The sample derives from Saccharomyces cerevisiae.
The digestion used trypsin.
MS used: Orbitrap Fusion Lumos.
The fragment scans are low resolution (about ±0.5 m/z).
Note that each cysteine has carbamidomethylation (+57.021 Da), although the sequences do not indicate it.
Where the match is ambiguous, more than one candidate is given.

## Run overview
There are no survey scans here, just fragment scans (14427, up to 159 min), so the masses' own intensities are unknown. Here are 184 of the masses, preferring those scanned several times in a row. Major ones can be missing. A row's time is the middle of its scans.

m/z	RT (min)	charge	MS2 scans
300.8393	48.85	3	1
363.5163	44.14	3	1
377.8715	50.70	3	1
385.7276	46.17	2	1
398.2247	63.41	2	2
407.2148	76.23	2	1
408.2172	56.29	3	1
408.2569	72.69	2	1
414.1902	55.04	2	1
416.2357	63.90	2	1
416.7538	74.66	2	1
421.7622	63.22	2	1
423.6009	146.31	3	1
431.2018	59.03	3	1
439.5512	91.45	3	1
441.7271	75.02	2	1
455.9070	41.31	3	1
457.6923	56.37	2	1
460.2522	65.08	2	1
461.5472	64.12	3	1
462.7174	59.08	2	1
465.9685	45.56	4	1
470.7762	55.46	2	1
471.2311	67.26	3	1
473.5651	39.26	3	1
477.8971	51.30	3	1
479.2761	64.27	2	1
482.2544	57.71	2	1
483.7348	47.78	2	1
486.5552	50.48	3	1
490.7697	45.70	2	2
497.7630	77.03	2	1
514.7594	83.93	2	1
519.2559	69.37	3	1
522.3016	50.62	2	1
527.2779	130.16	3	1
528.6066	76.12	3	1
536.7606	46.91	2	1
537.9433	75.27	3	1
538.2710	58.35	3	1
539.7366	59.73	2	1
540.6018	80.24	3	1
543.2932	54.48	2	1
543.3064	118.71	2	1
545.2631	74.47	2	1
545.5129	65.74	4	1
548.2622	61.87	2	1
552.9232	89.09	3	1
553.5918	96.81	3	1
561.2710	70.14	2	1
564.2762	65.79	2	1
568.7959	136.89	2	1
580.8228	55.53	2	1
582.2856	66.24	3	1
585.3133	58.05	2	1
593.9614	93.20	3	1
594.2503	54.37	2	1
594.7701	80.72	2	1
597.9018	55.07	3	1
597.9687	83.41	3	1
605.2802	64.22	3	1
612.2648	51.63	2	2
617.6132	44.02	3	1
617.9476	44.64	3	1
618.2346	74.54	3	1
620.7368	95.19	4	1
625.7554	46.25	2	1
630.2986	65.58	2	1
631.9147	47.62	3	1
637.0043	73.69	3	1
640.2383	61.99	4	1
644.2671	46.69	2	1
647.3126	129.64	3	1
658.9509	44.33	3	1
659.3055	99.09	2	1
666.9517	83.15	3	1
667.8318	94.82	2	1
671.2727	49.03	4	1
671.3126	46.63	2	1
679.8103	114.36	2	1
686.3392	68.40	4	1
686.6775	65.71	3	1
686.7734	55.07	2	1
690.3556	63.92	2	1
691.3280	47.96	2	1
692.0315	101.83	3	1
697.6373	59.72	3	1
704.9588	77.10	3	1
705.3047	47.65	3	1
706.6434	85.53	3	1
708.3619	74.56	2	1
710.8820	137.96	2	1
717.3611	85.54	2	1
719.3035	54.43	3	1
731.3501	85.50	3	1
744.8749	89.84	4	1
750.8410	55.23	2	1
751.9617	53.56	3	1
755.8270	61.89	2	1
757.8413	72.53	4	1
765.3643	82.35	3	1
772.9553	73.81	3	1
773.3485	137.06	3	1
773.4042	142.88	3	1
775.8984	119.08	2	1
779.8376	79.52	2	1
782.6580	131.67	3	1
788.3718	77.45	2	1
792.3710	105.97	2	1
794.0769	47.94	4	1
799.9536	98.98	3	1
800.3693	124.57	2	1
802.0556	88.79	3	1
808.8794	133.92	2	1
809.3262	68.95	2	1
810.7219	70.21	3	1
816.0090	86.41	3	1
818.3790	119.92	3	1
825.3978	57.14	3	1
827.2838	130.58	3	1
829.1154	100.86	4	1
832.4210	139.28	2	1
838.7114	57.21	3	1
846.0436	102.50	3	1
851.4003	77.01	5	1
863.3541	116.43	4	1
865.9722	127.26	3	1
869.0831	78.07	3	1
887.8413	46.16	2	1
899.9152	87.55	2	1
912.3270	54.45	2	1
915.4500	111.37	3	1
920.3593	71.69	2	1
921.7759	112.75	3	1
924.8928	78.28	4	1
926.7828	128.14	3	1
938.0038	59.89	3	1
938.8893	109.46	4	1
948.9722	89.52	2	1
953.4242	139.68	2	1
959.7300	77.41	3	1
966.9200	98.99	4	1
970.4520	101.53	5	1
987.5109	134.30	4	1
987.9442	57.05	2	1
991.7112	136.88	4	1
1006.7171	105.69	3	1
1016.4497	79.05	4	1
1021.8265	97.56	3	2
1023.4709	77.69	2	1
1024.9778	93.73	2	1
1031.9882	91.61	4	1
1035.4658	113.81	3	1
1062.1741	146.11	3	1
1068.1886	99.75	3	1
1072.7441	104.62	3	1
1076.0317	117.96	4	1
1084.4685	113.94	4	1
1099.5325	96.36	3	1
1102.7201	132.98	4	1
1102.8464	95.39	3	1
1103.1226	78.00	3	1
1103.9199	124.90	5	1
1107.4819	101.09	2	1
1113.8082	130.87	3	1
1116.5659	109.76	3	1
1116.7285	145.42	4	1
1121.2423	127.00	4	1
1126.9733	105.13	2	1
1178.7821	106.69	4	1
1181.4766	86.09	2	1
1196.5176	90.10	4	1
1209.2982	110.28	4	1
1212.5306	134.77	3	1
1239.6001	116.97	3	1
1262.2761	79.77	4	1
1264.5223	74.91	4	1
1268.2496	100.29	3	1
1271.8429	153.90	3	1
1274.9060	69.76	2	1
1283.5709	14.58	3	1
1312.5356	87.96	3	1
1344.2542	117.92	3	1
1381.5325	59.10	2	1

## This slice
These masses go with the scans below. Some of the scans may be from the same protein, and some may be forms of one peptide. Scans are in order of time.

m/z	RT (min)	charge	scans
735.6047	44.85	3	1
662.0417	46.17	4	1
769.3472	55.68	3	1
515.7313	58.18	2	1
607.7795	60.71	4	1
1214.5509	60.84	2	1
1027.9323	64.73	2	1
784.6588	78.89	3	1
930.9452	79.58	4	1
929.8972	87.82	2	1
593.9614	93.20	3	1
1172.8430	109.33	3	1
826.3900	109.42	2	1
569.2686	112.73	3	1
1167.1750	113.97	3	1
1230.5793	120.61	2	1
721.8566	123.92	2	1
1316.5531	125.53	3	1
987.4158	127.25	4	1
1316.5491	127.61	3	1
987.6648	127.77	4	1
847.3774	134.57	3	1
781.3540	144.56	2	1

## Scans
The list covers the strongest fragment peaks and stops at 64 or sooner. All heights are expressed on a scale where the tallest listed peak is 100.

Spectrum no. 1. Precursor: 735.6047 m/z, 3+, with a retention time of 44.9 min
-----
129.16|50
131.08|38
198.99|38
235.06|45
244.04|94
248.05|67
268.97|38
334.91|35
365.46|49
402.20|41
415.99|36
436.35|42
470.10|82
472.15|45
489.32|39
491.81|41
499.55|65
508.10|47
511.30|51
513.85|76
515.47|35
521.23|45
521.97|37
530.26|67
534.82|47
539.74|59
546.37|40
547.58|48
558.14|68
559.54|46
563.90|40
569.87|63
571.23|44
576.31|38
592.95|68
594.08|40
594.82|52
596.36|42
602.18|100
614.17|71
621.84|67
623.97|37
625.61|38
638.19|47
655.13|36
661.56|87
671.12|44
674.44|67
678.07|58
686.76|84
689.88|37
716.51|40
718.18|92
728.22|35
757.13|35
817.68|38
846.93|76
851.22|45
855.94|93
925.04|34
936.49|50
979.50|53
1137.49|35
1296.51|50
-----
Explained peaks:
576.31,y5
728.22,y12++
757.13,y13++ +G
855.94,y15++ +PT
571.23,y15+++
248.05,b2 +SC
614.17,b11++
671.12,b12++ +D
979.50,y8 or y17++
Matches:
1) SCSCPTGCNSDDKCPCGN[+0.9840]K (low, 50%)
From: Copper metallothionein 1-1 (CUP1-1, P0CX80), if the peptide is right

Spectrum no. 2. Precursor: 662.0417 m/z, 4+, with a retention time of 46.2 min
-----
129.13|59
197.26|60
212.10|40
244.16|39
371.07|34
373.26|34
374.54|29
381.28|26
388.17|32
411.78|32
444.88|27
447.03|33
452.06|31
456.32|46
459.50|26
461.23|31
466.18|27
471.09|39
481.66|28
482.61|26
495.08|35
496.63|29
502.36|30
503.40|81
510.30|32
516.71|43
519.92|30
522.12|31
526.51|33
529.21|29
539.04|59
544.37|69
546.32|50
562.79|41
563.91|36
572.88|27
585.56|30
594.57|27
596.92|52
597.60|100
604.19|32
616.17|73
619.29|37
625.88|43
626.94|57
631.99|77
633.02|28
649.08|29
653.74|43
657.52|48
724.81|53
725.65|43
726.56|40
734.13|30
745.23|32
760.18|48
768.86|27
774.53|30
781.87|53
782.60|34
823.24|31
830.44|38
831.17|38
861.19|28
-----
Explained peaks:
546.32,y4
631.99,y11++
724.81,y13++ +GE
781.87,y14++ +N
830.44,y15++ +P
371.07,b3 +QLE
129.13,y1-H2O
529.21,y4-NH3
Matches:
1) QLEEDKNEPNGEADGEDDNNREK (high, 90%)
From: Nucleus-vacuole junction protein 1 (NVJ1, P38881)

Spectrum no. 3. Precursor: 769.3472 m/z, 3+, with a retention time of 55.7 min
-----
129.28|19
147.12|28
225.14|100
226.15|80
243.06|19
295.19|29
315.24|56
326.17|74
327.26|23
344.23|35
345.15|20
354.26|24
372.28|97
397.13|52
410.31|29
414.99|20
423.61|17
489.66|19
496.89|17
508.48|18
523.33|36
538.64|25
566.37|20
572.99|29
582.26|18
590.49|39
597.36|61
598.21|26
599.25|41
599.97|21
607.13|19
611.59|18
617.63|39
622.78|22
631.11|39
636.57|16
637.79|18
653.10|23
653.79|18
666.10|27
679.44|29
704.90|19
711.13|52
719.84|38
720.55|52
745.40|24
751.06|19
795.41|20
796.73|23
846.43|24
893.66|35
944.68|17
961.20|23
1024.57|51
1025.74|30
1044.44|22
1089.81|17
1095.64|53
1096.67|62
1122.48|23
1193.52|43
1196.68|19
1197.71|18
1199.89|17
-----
Explained peaks:
147.12,y1 +K
315.24,y3 +PA
617.63,y6 +SNT
745.40,y7 +Q
846.43,y8 +T
410.31,b4
523.33,b5 +L
129.28,y1-H2O
679.44,b7-H3PO4
796.73,b16-H3PO4++
Matches:
1) SNAHLSS[+79.9663]PTNGAENTQSNTPAK (moderate, 65%)
2) SNAHLS[+79.9663]SPTNGAENTQSNTPAK (very low, 30%)
From: ULP1-interacting protein 3 (UIP3, P39547)

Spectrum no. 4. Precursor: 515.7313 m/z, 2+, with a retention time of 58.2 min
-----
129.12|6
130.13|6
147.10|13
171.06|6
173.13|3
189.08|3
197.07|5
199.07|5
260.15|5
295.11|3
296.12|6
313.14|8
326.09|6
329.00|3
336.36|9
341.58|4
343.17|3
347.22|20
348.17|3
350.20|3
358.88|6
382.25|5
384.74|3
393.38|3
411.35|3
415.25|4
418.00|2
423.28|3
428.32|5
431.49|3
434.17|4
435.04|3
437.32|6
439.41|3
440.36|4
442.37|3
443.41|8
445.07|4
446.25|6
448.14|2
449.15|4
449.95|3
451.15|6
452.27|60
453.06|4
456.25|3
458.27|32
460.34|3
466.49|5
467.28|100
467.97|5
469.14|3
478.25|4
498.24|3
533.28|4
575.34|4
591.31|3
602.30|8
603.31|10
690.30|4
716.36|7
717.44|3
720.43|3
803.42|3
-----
Explained peaks:
147.10,y1 +K
260.15,y2 +L
347.22,y3 +S
446.25,y4 +V
533.28,y5 +S
498.24,b4
129.12,y1-H2O
428.32,y4-H2O
602.30,y6-H2O
603.31,y6-NH3
716.36,y7-H2O
803.42,y8-H3PO4
199.07,b2-H3PO4
313.14,b3-H3PO4
Matches:
1) ES[+79.9663]NSSVSLK (low, 60%)
2) ESNS[+79.9663]SVSLK (very low, 35%)
From: Resistance to glucose repression protein 1 (REG1, Q00816)

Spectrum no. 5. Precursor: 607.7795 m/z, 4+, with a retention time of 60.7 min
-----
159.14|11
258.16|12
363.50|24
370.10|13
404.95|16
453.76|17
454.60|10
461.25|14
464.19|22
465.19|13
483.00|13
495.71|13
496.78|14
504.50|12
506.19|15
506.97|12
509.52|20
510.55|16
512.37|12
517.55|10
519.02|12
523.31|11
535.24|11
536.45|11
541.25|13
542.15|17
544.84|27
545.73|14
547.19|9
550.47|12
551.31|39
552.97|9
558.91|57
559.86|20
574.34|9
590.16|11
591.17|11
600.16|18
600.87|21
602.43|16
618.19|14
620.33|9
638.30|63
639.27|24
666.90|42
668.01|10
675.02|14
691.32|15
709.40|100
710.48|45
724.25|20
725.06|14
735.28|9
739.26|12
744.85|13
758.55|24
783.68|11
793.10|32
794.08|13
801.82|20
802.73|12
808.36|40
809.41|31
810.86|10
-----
Explained peaks:
464.19,y4
551.31,y5 +S
638.30,y6 +S
709.40,y7 +A
808.36,y8 +V
602.43,b6
739.26,b7 +H
558.91,b10++ +S[+79.9663]PI
666.90,b12++ +TD
810.86,b15++ +NSS
620.33,y6-H2O
675.02,b13-H3PO4++
404.95,b8-H3PO4++ or y8++
639.27,y6 isotope
710.48,y7 isotope
Matches:
1) RSDSGVHS[+79.9663]PITDNSSVASSTTSR (high, 90%)
2) RSDSGVHSPIT[+79.9663]DNSSVASSTTSR (very low, 5%)
From: Resistance to glucose repression protein 1 (REG1, Q00816)

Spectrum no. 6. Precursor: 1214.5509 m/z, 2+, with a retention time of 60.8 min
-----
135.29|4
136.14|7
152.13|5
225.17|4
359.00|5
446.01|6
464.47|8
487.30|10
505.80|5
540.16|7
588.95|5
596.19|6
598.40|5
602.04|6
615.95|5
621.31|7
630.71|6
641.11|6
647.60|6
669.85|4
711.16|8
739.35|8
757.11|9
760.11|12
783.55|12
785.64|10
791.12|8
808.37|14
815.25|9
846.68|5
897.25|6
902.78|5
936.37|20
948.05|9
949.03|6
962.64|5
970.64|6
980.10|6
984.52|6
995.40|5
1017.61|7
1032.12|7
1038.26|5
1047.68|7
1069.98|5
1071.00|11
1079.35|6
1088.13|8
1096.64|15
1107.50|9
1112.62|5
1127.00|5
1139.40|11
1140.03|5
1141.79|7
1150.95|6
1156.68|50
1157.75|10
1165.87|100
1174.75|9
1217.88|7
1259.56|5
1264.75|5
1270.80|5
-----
Explained peaks:
464.47,y4
1096.64,y11
739.35,b7
621.31,y6-NH3
984.52,b20-H3PO4++
808.37,y8 or b8-H3PO4
1165.87,precursor-H3PO4++
Matches:
1) RSDSGVHS[+79.9663]PITDNSSVASSTTSR (moderate, 80%)
2) RSDSGVHSPIT[+79.9663]DNSSVASSTTSR (very low, 15%)
From: Resistance to glucose repression protein 1 (REG1, Q00816)

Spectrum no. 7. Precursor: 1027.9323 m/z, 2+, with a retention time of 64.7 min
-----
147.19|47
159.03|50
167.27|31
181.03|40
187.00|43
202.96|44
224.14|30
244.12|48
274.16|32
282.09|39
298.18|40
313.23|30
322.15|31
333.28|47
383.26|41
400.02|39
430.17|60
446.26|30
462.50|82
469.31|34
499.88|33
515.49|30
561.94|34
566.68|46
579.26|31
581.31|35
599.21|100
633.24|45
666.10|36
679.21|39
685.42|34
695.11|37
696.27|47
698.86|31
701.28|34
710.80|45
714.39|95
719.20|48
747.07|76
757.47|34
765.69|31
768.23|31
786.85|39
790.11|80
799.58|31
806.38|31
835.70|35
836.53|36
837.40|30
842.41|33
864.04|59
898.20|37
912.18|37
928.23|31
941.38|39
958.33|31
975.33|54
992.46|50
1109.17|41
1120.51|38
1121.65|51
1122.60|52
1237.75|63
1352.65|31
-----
Explained peaks:
147.19,y1 +K
333.28,y3 +SV
462.50,y4 +E
599.21,y5 +H
714.39,y6 +D
842.41,y7 +Q
941.38,y8 +V
187.00,b2 +GE
446.26,b5 +DSG
719.20,b8 +SAD
1237.75,y11-H3PO4
1352.65,y12-H3PO4
701.28,b8-H2O
159.03,a2
274.16,a3
Matches:
1) GEDSGSADVQS[+79.9663]VQDHESVK as its M+1 isotope (high, 95%)
From: Cell wall assembly regulator SMI1 (SMI1, P32566)

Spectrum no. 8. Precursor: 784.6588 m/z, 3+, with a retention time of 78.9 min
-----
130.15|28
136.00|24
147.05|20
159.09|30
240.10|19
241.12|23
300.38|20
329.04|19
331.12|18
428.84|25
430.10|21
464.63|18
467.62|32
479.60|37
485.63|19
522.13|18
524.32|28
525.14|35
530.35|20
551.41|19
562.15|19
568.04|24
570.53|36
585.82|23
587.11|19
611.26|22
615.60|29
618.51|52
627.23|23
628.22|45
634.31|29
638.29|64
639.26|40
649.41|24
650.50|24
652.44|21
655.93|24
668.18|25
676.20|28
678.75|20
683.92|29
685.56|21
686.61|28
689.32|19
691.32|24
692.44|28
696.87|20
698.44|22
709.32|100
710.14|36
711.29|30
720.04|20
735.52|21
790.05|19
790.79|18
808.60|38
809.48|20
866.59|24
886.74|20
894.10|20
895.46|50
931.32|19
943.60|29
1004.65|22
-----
Explained peaks:
551.41,y5
638.29,y6 +S
709.32,y7 +A
808.60,y8 +V
895.46,y9 +S
329.04,b4-H3PO4
710.14,y7 isotope
809.48,y8 isotope
Matches:
1) S[+79.9663]DSGVHS[+79.9663]PITDNSSVASSTTSR (very low, 20%)
2) SDSGVHS[+79.9663]PIT[+79.9663]DNSSVASSTTSR (very low, 15%)
3) SDS[+79.9663]GVHS[+79.9663]PITDNSSVASSTTSR (very low, 10%)
4) S[+79.9663]DSGVHSPIT[+79.9663]DNSSVASSTTSR (very low, 10%)
From: Resistance to glucose repression protein 1 (REG1, Q00816), if the peptide is right

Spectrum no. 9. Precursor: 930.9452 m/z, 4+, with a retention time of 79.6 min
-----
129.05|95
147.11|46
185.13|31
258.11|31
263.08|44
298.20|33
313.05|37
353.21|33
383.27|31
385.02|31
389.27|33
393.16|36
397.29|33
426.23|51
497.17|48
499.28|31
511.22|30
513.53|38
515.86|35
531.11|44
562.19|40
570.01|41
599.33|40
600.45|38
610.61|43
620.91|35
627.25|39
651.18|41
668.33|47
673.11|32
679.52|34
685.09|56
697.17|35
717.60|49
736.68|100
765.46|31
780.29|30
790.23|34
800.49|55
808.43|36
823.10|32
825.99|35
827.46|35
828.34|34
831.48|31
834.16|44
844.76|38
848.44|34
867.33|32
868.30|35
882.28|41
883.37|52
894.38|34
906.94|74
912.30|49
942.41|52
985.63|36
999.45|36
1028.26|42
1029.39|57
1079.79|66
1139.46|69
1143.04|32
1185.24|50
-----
Explained peaks:
147.11,y1 +K
599.33,y5
499.28,b5
627.25,b6 +Q
912.30,b9 +PST
1139.46,b11 +LN
1028.26,b20++
906.94,precursor-H3PO4++++
Matches:
1) KVAAEQPSTLNAESIKGEDSGSADVQS[+79.9663]VQDHESVK (very low, 30%)
2) KVAAEQPSTLNAESIKGEDSGSADVQSVQDHES[+79.9663]VK (very low, 25%)
3) KVAAEQPSTLNAES[+79.9663]IKGEDSGSADVQSVQDHESVK (very low, 10%)
4) KVAAEQPSTLNAESIKGEDS[+79.9663]GSADVQSVQDHESVK (very low, 10%)
From: Cell wall assembly regulator SMI1 (SMI1, P32566), if the peptide is right

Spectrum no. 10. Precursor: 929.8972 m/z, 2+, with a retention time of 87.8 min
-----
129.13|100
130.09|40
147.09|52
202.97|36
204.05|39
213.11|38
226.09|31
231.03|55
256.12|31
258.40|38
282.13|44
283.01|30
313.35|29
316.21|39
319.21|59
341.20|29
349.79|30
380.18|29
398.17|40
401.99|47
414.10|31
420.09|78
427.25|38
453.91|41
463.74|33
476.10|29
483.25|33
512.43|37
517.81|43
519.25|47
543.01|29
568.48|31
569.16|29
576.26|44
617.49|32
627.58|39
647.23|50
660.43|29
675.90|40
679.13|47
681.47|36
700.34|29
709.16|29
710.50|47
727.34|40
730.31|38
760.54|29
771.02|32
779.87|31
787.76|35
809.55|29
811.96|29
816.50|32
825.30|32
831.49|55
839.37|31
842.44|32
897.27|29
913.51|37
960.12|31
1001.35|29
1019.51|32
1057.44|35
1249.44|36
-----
Explained peaks:
147.09,y1 +K
204.05,y2 +G
319.21,y3 +D
420.09,y4 +T
519.25,y5 +V
576.26,y6 +G
647.23,y7 +A
760.54,y8 +L
1019.51,y11 +GSD
231.03,b2 +TE
897.27,b8
414.10,b4-H3PO4
709.16,b6-NH3
1001.35,b10-H3PO4
202.97,a2
Matches:
1) TENS[+79.9663]VDNGSDLAGVTDGK (high, 95%)
From: Transcription initiation factor TFIID subunit 1 (TAF1, P46677)

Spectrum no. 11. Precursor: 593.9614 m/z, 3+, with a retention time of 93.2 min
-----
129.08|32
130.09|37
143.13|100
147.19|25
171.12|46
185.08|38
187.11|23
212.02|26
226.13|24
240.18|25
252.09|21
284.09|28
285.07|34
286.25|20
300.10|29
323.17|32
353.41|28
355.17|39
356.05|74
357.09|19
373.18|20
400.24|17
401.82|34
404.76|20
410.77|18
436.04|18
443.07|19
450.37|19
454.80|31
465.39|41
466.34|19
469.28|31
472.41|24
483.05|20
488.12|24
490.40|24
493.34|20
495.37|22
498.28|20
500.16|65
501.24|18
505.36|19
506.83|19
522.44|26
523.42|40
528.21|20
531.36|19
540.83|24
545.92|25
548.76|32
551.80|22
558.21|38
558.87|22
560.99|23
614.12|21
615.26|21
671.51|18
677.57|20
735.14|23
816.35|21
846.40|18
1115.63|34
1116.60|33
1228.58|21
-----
Explained peaks:
147.19,y1 +K
500.16,y4 +PQK
465.39,y8++
1115.63,y10 +AD
558.21,y10++
1228.58,y11 +I
615.26,y11++
671.51,y12++ +I
171.12,b2 +AV
129.08,y1-H2O
143.13,a2
501.24,y4 isotope
Matches:
1) AVTS[+79.9663]IIADADENPQKK (low, 50%)
2) AVT[+79.9663]SIIADADENPQKK (low, 45%)
From: Dehydrodolichyl diphosphate synthase complex subunit NUS1 (NUS1, Q12063)

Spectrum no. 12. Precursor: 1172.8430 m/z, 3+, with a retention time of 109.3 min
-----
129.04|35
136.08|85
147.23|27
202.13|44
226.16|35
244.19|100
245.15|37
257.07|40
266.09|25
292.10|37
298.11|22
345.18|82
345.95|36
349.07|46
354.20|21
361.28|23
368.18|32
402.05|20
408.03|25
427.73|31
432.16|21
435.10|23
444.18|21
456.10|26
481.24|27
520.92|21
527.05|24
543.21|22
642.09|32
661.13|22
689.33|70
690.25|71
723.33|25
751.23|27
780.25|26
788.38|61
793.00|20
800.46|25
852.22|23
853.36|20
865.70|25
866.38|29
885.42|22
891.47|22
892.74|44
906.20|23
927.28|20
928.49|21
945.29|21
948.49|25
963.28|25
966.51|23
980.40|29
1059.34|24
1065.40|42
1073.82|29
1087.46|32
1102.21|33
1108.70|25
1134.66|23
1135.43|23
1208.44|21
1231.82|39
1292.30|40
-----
Explained peaks:
244.19,y2 +PK
345.18,y3 +T
444.18,y4 +V
689.33,y7 +GST
788.38,y8 +V
1065.40,y10 +NY
690.25,y13++ +INS
927.28,y17++
292.10,b2 +YQ
1059.34,b9
129.04,y1-H2O
226.16,y2-H2O
136.08,immonium Y
Matches:
1) YQLS[+79.9663]NANSTM[+15.9949]VENDENDDINSNYVGSTVTPK as its M+1 isotope (very low, 30%)
2) YQLSNANSTM[+15.9949]VENDENDDINS[+79.9663]NYVGSTVTPK as its M+1 isotope (very low, 25%)
3) YQLSNANS[+79.9663]TM[+15.9949]VENDENDDINSNYVGSTVTPK as its M+1 isotope (very low, 25%)
4) YQLSNANST[+79.9663]M[+15.9949]VENDENDDINSNYVGSTVTPK as its M+1 isotope (very low, 10%)
From: Phosphatidylinositol 4,5-bisphosphate-binding protein SLM1 (SLM1, P40485)

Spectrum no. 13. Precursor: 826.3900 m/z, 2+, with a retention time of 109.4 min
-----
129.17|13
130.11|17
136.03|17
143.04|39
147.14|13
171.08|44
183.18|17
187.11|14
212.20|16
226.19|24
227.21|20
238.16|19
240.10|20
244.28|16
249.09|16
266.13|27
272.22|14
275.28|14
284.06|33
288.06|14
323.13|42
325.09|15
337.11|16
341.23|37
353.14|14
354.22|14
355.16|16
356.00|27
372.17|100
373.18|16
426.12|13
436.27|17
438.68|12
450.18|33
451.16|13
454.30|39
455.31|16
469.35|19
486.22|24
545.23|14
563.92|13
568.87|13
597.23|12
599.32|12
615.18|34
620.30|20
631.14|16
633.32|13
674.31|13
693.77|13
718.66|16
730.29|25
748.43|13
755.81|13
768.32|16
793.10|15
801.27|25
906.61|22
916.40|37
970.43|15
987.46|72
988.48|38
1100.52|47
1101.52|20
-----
Explained peaks:
147.14,y1 +K
372.17,y3 +PQ
486.22,y4 +N
615.18,y5 +E
730.29,y6 +D
801.27,y7 +A
916.40,y8 +D
987.46,y9 +A
1100.52,y10 +I
171.08,b2 +AV
272.22,b3 +T
354.22,y3-H2O
355.16,y3-NH3
597.23,y5-H2O
341.23,b4-H3PO4
454.30,b5-H3PO4
143.04,a2
373.18,y3 isotope
455.31,b5-H3PO4 isotope
988.48,y9 isotope
1101.52,y10 isotope
Matches:
1) AVTS[+79.9663]IIADADENPQK (high, 90%)
2) AVT[+79.9663]SIIADADENPQK (very low, 10%)
From: Dehydrodolichyl diphosphate synthase complex subunit NUS1 (NUS1, Q12063)

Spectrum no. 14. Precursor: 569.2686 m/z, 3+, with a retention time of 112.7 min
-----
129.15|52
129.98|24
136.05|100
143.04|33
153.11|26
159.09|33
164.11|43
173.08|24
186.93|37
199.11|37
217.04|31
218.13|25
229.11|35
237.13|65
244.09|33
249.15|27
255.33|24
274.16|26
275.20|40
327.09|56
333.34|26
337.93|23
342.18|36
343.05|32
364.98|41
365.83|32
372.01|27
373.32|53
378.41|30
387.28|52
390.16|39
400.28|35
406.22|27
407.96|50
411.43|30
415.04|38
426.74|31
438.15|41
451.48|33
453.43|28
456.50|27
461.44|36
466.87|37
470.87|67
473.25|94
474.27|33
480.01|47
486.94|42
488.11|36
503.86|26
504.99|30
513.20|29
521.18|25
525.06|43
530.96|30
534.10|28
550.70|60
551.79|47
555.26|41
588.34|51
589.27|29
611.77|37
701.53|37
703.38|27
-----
Explained peaks:
275.20,y2 +KK
473.25,y4 +PT
588.34,y5 +D
701.53,y6 +I
555.26,y9++ +DEY
611.77,y10++ +L
372.01,b3 +S[+79.9663]M[+15.9949]G
274.16,b3-H3PO4
136.05,immonium Y
474.27,y4 isotope
Matches:
1) S[+79.9663]M[+15.9949]GLLDEYIDPTKK (very high, 98%)
From: Resistance to glucose repression protein 1 (REG1, Q00816)

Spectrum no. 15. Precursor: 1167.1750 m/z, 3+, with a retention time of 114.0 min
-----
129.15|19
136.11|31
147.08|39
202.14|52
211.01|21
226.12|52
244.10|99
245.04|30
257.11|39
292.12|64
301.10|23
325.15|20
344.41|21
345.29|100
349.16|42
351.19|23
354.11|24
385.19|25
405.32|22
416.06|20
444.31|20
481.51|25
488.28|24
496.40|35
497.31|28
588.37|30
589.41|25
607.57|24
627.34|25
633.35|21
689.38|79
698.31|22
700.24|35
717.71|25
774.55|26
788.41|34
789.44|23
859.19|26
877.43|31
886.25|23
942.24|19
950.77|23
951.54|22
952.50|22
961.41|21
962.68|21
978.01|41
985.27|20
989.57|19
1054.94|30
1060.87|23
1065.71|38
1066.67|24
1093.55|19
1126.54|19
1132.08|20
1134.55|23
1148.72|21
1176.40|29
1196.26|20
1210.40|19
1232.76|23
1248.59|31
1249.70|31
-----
Explained peaks:
147.08,y1 +K
244.10,y2 +P
345.29,y3 +T
444.31,y4 +V
689.38,y7 +GST
788.41,y8 +V
951.54,y9 +Y
1065.71,y10 +N
292.12,b2 +YQ
405.32,b3 +L
129.15,y1-H2O
226.12,y2-H2O
1248.59,y12-H3PO4
961.41,b9-H2O
136.11,immonium Y
789.44,y8 isotope
1066.67,y10 isotope
Matches:
1) YQLSNANSTMVENDENDDINS[+79.9663]NYVGSTVTPK (low, 55%)
2) YQLSNANS[+79.9663]TMVENDENDDINSNYVGSTVTPK (very low, 20%)
3) YQLSNANST[+79.9663]MVENDENDDINSNYVGSTVTPK (very low, 10%)
From: Phosphatidylinositol 4,5-bisphosphate-binding protein SLM1 (SLM1, P40485)

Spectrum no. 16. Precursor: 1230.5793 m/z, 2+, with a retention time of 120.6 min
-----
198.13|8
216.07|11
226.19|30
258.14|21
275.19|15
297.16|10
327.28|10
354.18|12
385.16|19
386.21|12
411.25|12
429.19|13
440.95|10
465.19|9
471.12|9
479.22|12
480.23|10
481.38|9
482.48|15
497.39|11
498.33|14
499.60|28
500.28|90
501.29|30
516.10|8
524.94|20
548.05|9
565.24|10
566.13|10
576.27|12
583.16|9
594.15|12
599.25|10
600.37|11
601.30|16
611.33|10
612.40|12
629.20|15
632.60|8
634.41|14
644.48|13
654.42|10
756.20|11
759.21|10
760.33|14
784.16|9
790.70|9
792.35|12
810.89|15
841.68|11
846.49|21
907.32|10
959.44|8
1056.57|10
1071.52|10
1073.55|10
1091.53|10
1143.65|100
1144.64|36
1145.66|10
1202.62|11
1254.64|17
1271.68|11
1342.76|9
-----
Explained peaks:
275.19,y2 +QK
500.28,y4 +PQ
601.30,y5 +T
846.49,y8 +SSA
959.44,y9 +L
1143.65,y11 +PS
1271.68,y12 +Q
1342.76,y13 +A
258.14,y2-NH3
1254.64,y12-NH3
429.19,b5-H3PO4
792.35,b8-H3PO4
907.32,b9-H3PO4
1091.53,b11-H3PO4
385.16,a4
501.29,y4 isotope
1144.64,y11 isotope
Matches:
1) S[+79.9663]GSTNSLYDLAQPSLSSATPQQK (very low, 35%)
2) SGSTNS[+79.9663]LYDLAQPSLSSATPQQK (very low, 30%)
3) SGST[+79.9663]NSLYDLAQPSLSSATPQQK (very low, 15%)
4) SGS[+79.9663]TNSLYDLAQPSLSSATPQQK (very low, 15%)
From: Resistance to glucose repression protein 1 (REG1, Q00816)

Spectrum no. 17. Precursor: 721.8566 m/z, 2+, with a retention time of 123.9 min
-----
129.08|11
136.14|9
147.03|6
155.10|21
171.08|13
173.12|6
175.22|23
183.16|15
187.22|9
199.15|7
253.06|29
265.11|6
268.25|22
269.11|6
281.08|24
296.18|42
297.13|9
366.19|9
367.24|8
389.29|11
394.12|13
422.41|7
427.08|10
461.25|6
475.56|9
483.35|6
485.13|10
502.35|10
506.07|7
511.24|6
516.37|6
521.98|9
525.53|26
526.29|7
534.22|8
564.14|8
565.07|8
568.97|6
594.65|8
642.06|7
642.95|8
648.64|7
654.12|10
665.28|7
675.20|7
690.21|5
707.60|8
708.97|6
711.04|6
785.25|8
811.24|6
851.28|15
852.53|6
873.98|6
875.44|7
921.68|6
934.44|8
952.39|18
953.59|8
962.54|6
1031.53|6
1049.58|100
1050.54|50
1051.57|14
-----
Explained peaks:
175.22,y1 +R
389.29,y3 +VD
502.35,y4 +I
665.28,y5 +Y
851.28,y7 +GE
952.39,y8 +T
1049.58,y9 +P
525.53,y9++
281.08,b2 +S[+79.9663]L
394.12,b3 +L
934.44,y8-H2O
1031.53,y9-H2O
183.16,b2-H3PO4
296.18,b3-H3PO4
253.06,a2
366.19,a3
136.14,immonium Y
1050.54,y9 isotope
Matches:
1) S[+79.9663]LLPTGEYIVDR (very high, 99%)
From: Oligomycin resistance ATP-dependent permease YOR1 (YOR1, P53049)

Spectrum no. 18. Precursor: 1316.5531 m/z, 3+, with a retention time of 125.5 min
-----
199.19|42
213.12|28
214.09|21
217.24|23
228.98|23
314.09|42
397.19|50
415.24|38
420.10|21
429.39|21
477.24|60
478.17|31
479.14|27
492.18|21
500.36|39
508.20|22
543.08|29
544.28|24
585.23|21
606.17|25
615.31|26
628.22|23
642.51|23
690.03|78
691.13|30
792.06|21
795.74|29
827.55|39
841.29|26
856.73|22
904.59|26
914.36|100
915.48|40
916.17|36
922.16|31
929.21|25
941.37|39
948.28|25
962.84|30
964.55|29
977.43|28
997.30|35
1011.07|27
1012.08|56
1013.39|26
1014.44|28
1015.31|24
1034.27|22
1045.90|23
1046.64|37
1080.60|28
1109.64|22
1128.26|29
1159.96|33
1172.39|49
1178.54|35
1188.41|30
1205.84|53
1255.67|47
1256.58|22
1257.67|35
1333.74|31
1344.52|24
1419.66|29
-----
Explained peaks:
477.24,y4
827.55,y7 +HNV
914.36,y8 +S
543.08,y10++ +AV
795.74,y15++
1159.96,y21++
948.28,b8
199.19,a2
628.22,y12++ or b11++
1255.67,y12 or b11
915.48,y8 isotope
Matches:
1) LLPDTT[+79.9663]LNYGSDEES[+79.9663]DNGEFNGYGNAVSHNVNTSR as its M+1 isotope (very low, 20%)
2) LLPDT[+79.9663]TLNYGSDEES[+79.9663]DNGEFNGYGNAVSHNVNTSR as its M+1 isotope (very low, 15%)
3) LLPDTTLNYGS[+79.9663]DEES[+79.9663]DNGEFNGYGNAVSHNVNTSR as its M+1 isotope (very low, 15%)
From: Resistance to glucose repression protein 1 (REG1, Q00816), if the peptide is right

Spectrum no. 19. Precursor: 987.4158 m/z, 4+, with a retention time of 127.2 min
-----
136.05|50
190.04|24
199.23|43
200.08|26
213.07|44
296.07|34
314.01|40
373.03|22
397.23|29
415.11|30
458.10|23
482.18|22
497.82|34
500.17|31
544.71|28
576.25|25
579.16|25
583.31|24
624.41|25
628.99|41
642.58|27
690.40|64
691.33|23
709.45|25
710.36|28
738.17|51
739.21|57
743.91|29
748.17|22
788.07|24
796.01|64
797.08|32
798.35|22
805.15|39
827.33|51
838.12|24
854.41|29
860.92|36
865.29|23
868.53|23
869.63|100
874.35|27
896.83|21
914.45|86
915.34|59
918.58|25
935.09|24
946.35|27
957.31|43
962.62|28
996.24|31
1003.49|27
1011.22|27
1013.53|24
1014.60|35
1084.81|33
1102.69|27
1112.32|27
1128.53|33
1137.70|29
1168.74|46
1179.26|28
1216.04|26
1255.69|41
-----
Explained peaks:
576.25,y5
690.40,y6 +N
827.33,y7 +H
914.45,y8 +S
458.10,y8++
1013.53,y9 +V
1084.81,y10 +A
868.53,b8
199.23,a2
1255.69,y12 or b11
136.05,immonium Y
691.33,y6 isotope
915.34,y8 isotope
Matches:
1) LLPDTTLNYGS[+79.9663]DEES[+79.9663]DNGEFNGYGNAVSHNVNTSR (low, 45%)
2) LLPDTTLNY[+79.9663]GSDEES[+79.9663]DNGEFNGYGNAVSHNVNTSR (very low, 10%)
3) LLPDTTLNY[+79.9663]GS[+79.9663]DEESDNGEFNGYGNAVSHNVNTSR (very low, 5%)
4) LLPDTT[+79.9663]LNYGSDEES[+79.9663]DNGEFNGYGNAVSHNVNTSR (very low, 5%)
From: Resistance to glucose repression protein 1 (REG1, Q00816), if the peptide is right

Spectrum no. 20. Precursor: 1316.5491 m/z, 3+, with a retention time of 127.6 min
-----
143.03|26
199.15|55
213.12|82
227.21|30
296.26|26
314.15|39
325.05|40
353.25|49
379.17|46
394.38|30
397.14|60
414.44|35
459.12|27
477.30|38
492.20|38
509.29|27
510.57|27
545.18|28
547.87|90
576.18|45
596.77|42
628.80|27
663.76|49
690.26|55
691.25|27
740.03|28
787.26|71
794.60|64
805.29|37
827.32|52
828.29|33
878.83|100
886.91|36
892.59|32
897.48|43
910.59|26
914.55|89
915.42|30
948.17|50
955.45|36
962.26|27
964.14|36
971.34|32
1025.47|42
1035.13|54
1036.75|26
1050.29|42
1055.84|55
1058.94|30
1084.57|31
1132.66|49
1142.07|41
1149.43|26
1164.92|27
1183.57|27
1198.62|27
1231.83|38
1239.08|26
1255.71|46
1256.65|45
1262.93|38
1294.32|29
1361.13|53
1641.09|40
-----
Explained peaks:
477.30,y4
576.18,y5 +V
690.26,y6 +N
827.32,y7 +H
914.55,y8 +S
1084.57,y10 +AV
1198.62,y11 +N
1255.71,y12 +G
628.80,y12++
962.26,y18++
227.21,b2 +LL
948.17,b8
459.12,y4-H2O
964.14,b17-H3PO4++
199.15,a2
296.26,a3
691.25,y6 isotope
828.29,y7 isotope
915.42,y8 isotope
1256.65,y12 isotope
Matches:
1) LLPDTT[+79.9663]LNY[+79.9663]GSDEESDNGEFN[+0.9840]GYGNAVSHNVNTSR (very low, 25%)
2) LLPDTT[+79.9663]LNY[+79.9663]GSDEESDN[+0.9840]GEFNGYGNAVSHNVNTSR (very low, 25%)
3) LLPDTT[+79.9663]LN[+0.9840]Y[+79.9663]GSDEESDNGEFNGYGNAVSHNVNTSR (very low, 5%)
4) LLPDTT[+79.9663]LNY[+79.9663]GSDEESDNGEFNGYGN[+0.9840]AVSHNVNTSR (very low, 5%)
From: Resistance to glucose repression protein 1 (REG1, Q00816), if the peptide is right

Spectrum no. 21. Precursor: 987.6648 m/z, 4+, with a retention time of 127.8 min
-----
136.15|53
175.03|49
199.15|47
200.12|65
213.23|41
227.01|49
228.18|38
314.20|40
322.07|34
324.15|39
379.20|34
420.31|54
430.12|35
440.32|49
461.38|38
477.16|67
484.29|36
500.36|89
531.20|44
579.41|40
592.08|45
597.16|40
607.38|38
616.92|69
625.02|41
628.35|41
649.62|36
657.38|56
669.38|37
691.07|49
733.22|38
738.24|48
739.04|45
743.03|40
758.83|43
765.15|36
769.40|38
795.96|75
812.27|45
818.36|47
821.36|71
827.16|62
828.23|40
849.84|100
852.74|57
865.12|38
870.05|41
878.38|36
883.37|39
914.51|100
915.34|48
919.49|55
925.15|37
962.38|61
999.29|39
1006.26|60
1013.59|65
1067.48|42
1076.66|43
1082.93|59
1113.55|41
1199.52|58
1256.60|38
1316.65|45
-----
Explained peaks:
175.03,y1 +R
477.16,y4 +NTS
827.16,y7 +HNV
914.51,y8 +S
1013.59,y9 +V
962.38,y18++
227.01,b2 +LL
324.15,b3 +P
199.15,a2
136.15,immonium Y
828.23,y7 isotope
915.34,y8 isotope
Matches:
1) LLPDT[+79.9663]T[+79.9663]LNYGSDEESDNGEFN[+0.9840]GYGNAVSHNVNTSR (very low, 25%)
2) LLPDT[+79.9663]T[+79.9663]LNYGSDEESDNGEFNGYGNAVSHN[+0.9840]VNTSR (very low, 15%)
3) LLPDT[+79.9663]T[+79.9663]LNYGSDEESDNGEFNGYGN[+0.9840]AVSHNVNTSR (very low, 15%)
From: Resistance to glucose repression protein 1 (REG1, Q00816), if the peptide is right

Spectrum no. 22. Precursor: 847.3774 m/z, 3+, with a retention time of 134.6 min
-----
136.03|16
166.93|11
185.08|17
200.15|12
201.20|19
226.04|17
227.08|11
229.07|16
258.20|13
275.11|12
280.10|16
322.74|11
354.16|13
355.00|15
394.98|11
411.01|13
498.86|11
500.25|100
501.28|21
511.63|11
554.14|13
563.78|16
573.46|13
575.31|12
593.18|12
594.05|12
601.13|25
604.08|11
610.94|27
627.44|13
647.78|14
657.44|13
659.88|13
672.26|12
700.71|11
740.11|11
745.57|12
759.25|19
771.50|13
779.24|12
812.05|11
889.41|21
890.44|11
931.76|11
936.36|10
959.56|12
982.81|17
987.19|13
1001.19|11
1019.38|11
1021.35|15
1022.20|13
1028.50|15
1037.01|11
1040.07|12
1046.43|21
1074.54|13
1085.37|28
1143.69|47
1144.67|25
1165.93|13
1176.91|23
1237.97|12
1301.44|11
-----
Explained peaks:
275.11,y2 +QK
500.25,y4 +PQ
601.13,y5 +T
672.26,y6 +A
759.25,y7 +S
959.56,y9 +LS
1046.43,y10 +S
1143.69,y11 +P
1085.37,b9
1028.50,y10-H2O
394.98,b4-H2O
987.19,b9-H3PO4
136.03,immonium Y
501.28,y4 isotope
1144.67,y11 isotope
Matches:
1) S[+79.9663]GSTNS[+79.9663]LYDLAQPSLSSATPQQK (very low, 25%)
2) S[+79.9663]GS[+79.9663]TNSLYDLAQPSLSSATPQQK (very low, 20%)
3) S[+79.9663]GST[+79.9663]NSLYDLAQPSLSSATPQQK (very low, 15%)
4) SGS[+79.9663]TNS[+79.9663]LYDLAQPSLSSATPQQK (very low, 10%)
From: Resistance to glucose repression protein 1 (REG1, Q00816), if the peptide is right

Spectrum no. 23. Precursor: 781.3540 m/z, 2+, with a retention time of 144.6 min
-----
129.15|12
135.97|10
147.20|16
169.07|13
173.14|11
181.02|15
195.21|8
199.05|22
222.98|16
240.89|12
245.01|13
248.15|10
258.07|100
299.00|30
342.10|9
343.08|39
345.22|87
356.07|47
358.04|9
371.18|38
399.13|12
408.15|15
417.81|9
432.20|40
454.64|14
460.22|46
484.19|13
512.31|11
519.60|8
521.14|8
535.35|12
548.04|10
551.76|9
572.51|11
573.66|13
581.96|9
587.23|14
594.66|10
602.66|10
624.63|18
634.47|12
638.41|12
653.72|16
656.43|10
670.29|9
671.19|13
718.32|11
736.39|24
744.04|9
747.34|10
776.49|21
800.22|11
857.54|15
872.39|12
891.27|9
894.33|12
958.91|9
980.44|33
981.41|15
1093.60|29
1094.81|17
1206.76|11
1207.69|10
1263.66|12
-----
Explained peaks:
147.20,y1 +K
248.15,y2 +T
345.22,y3 +P
460.22,y4 +D
736.39,y6 +YI
980.44,y8 +DE
1093.60,y9 +L
1206.76,y10 +L
1263.66,y11 +G
299.00,b2 +S[+79.9663]M
356.07,b3 +G
129.15,y1-H2O
258.07,b3-H3PO4
371.18,b4-H3PO4
484.19,b5-H3PO4
135.97,immonium Y
981.41,y8 isotope
1207.69,y10 isotope
Matches:
1) S[+79.9663]MGLLDEYIDPTK (very high, 99%)
From: Resistance to glucose repression protein 1 (REG1, Q00816)

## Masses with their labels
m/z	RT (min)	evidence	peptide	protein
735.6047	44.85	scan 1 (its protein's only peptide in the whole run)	SCSCPTGCNSDDKCPCGN[+0.9840]K (uncertain)	CUP1-1, if the peptide is right (rests on one peptide)
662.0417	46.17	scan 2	QLEEDKNEPNGEADGEDDNNREK	NVJ1
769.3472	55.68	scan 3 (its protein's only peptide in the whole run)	SNAHLSS[+79.9663]PTNGAENTQSNTPAK (site uncertain)	UIP3 (rests on one peptide)
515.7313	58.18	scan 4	ES[+79.9663]NSSVSLK (site uncertain)	REG1
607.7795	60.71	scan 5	RSDSGVHS[+79.9663]PITDNSSVASSTTSR (site uncertain)	REG1
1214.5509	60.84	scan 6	RSDSGVHS[+79.9663]PITDNSSVASSTTSR (site uncertain)	REG1
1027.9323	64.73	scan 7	GEDSGSADVQS[+79.9663]VQDHESVK as its M+1 isotope	SMI1
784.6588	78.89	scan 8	S[+79.9663]DSGVHS[+79.9663]PITDNSSVASSTTSR (only a guess)	REG1, if the peptide is right
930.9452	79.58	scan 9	KVAAEQPSTLNAESIKGEDSGSADVQS[+79.9663]VQDHESVK (only a guess)	SMI1, if the peptide is right
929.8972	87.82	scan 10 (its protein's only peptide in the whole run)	TENS[+79.9663]VDNGSDLAGVTDGK	TAF1 (rests on one peptide)
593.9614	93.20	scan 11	AVTS[+79.9663]IIADADENPQKK (site uncertain)	NUS1
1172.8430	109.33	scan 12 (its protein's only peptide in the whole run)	YQLS[+79.9663]NANSTM[+15.9949]VENDENDDINSNYVGSTVTPK as its M+1 isotope (site uncertain)	SLM1 (rests on one peptide)
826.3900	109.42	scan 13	AVTS[+79.9663]IIADADENPQK (site uncertain)	NUS1
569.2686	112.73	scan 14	S[+79.9663]M[+15.9949]GLLDEYIDPTKK	REG1
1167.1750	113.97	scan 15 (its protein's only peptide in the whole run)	YQLSNANSTMVENDENDDINS[+79.9663]NYVGSTVTPK (site uncertain)	SLM1 (rests on one peptide)
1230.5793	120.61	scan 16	S[+79.9663]GSTNSLYDLAQPSLSSATPQQK (site uncertain)	REG1
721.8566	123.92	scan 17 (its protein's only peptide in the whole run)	S[+79.9663]LLPTGEYIVDR	YOR1 (rests on one peptide)
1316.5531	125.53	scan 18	LLPDTT[+79.9663]LNYGSDEES[+79.9663]DNGEFNGYGNAVSHNVNTSR as its M+1 isotope (only a guess)	REG1, if the peptide is right
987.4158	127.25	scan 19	LLPDTTLNYGS[+79.9663]DEES[+79.9663]DNGEFNGYGNAVSHNVNTSR (only a guess)	REG1, if the peptide is right
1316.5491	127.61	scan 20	LLPDTT[+79.9663]LNY[+79.9663]GSDEESDNGEFN[+0.9840]GYGNAVSHNVNTSR (only a guess)	REG1, if the peptide is right
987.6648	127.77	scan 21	LLPDT[+79.9663]T[+79.9663]LNYGSDEESDNGEFN[+0.9840]GYGNAVSHNVNTSR (only a guess)	REG1, if the peptide is right
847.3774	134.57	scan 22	S[+79.9663]GSTNS[+79.9663]LYDLAQPSLSSATPQQK (only a guess)	REG1, if the peptide is right
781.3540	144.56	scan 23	S[+79.9663]MGLLDEYIDPTK	REG1

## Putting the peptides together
- Scans 4, 5, 6, 14, 16 and 23: 5 peptides of Resistance to glucose repression protein 1 (REG1, Q00816). These scans cover residues 75-88, 343-351, 569-591 and 773-795 of its 1014 residues. Scans 8, 18, 19, 20, 21 and 22 may belong here too.
- Scans 11 and 13: 2 peptides of Dehydrodolichyl diphosphate synthase complex subunit NUS1 (NUS1, Q12063). These scans cover residues 57-72 of its 375 residues.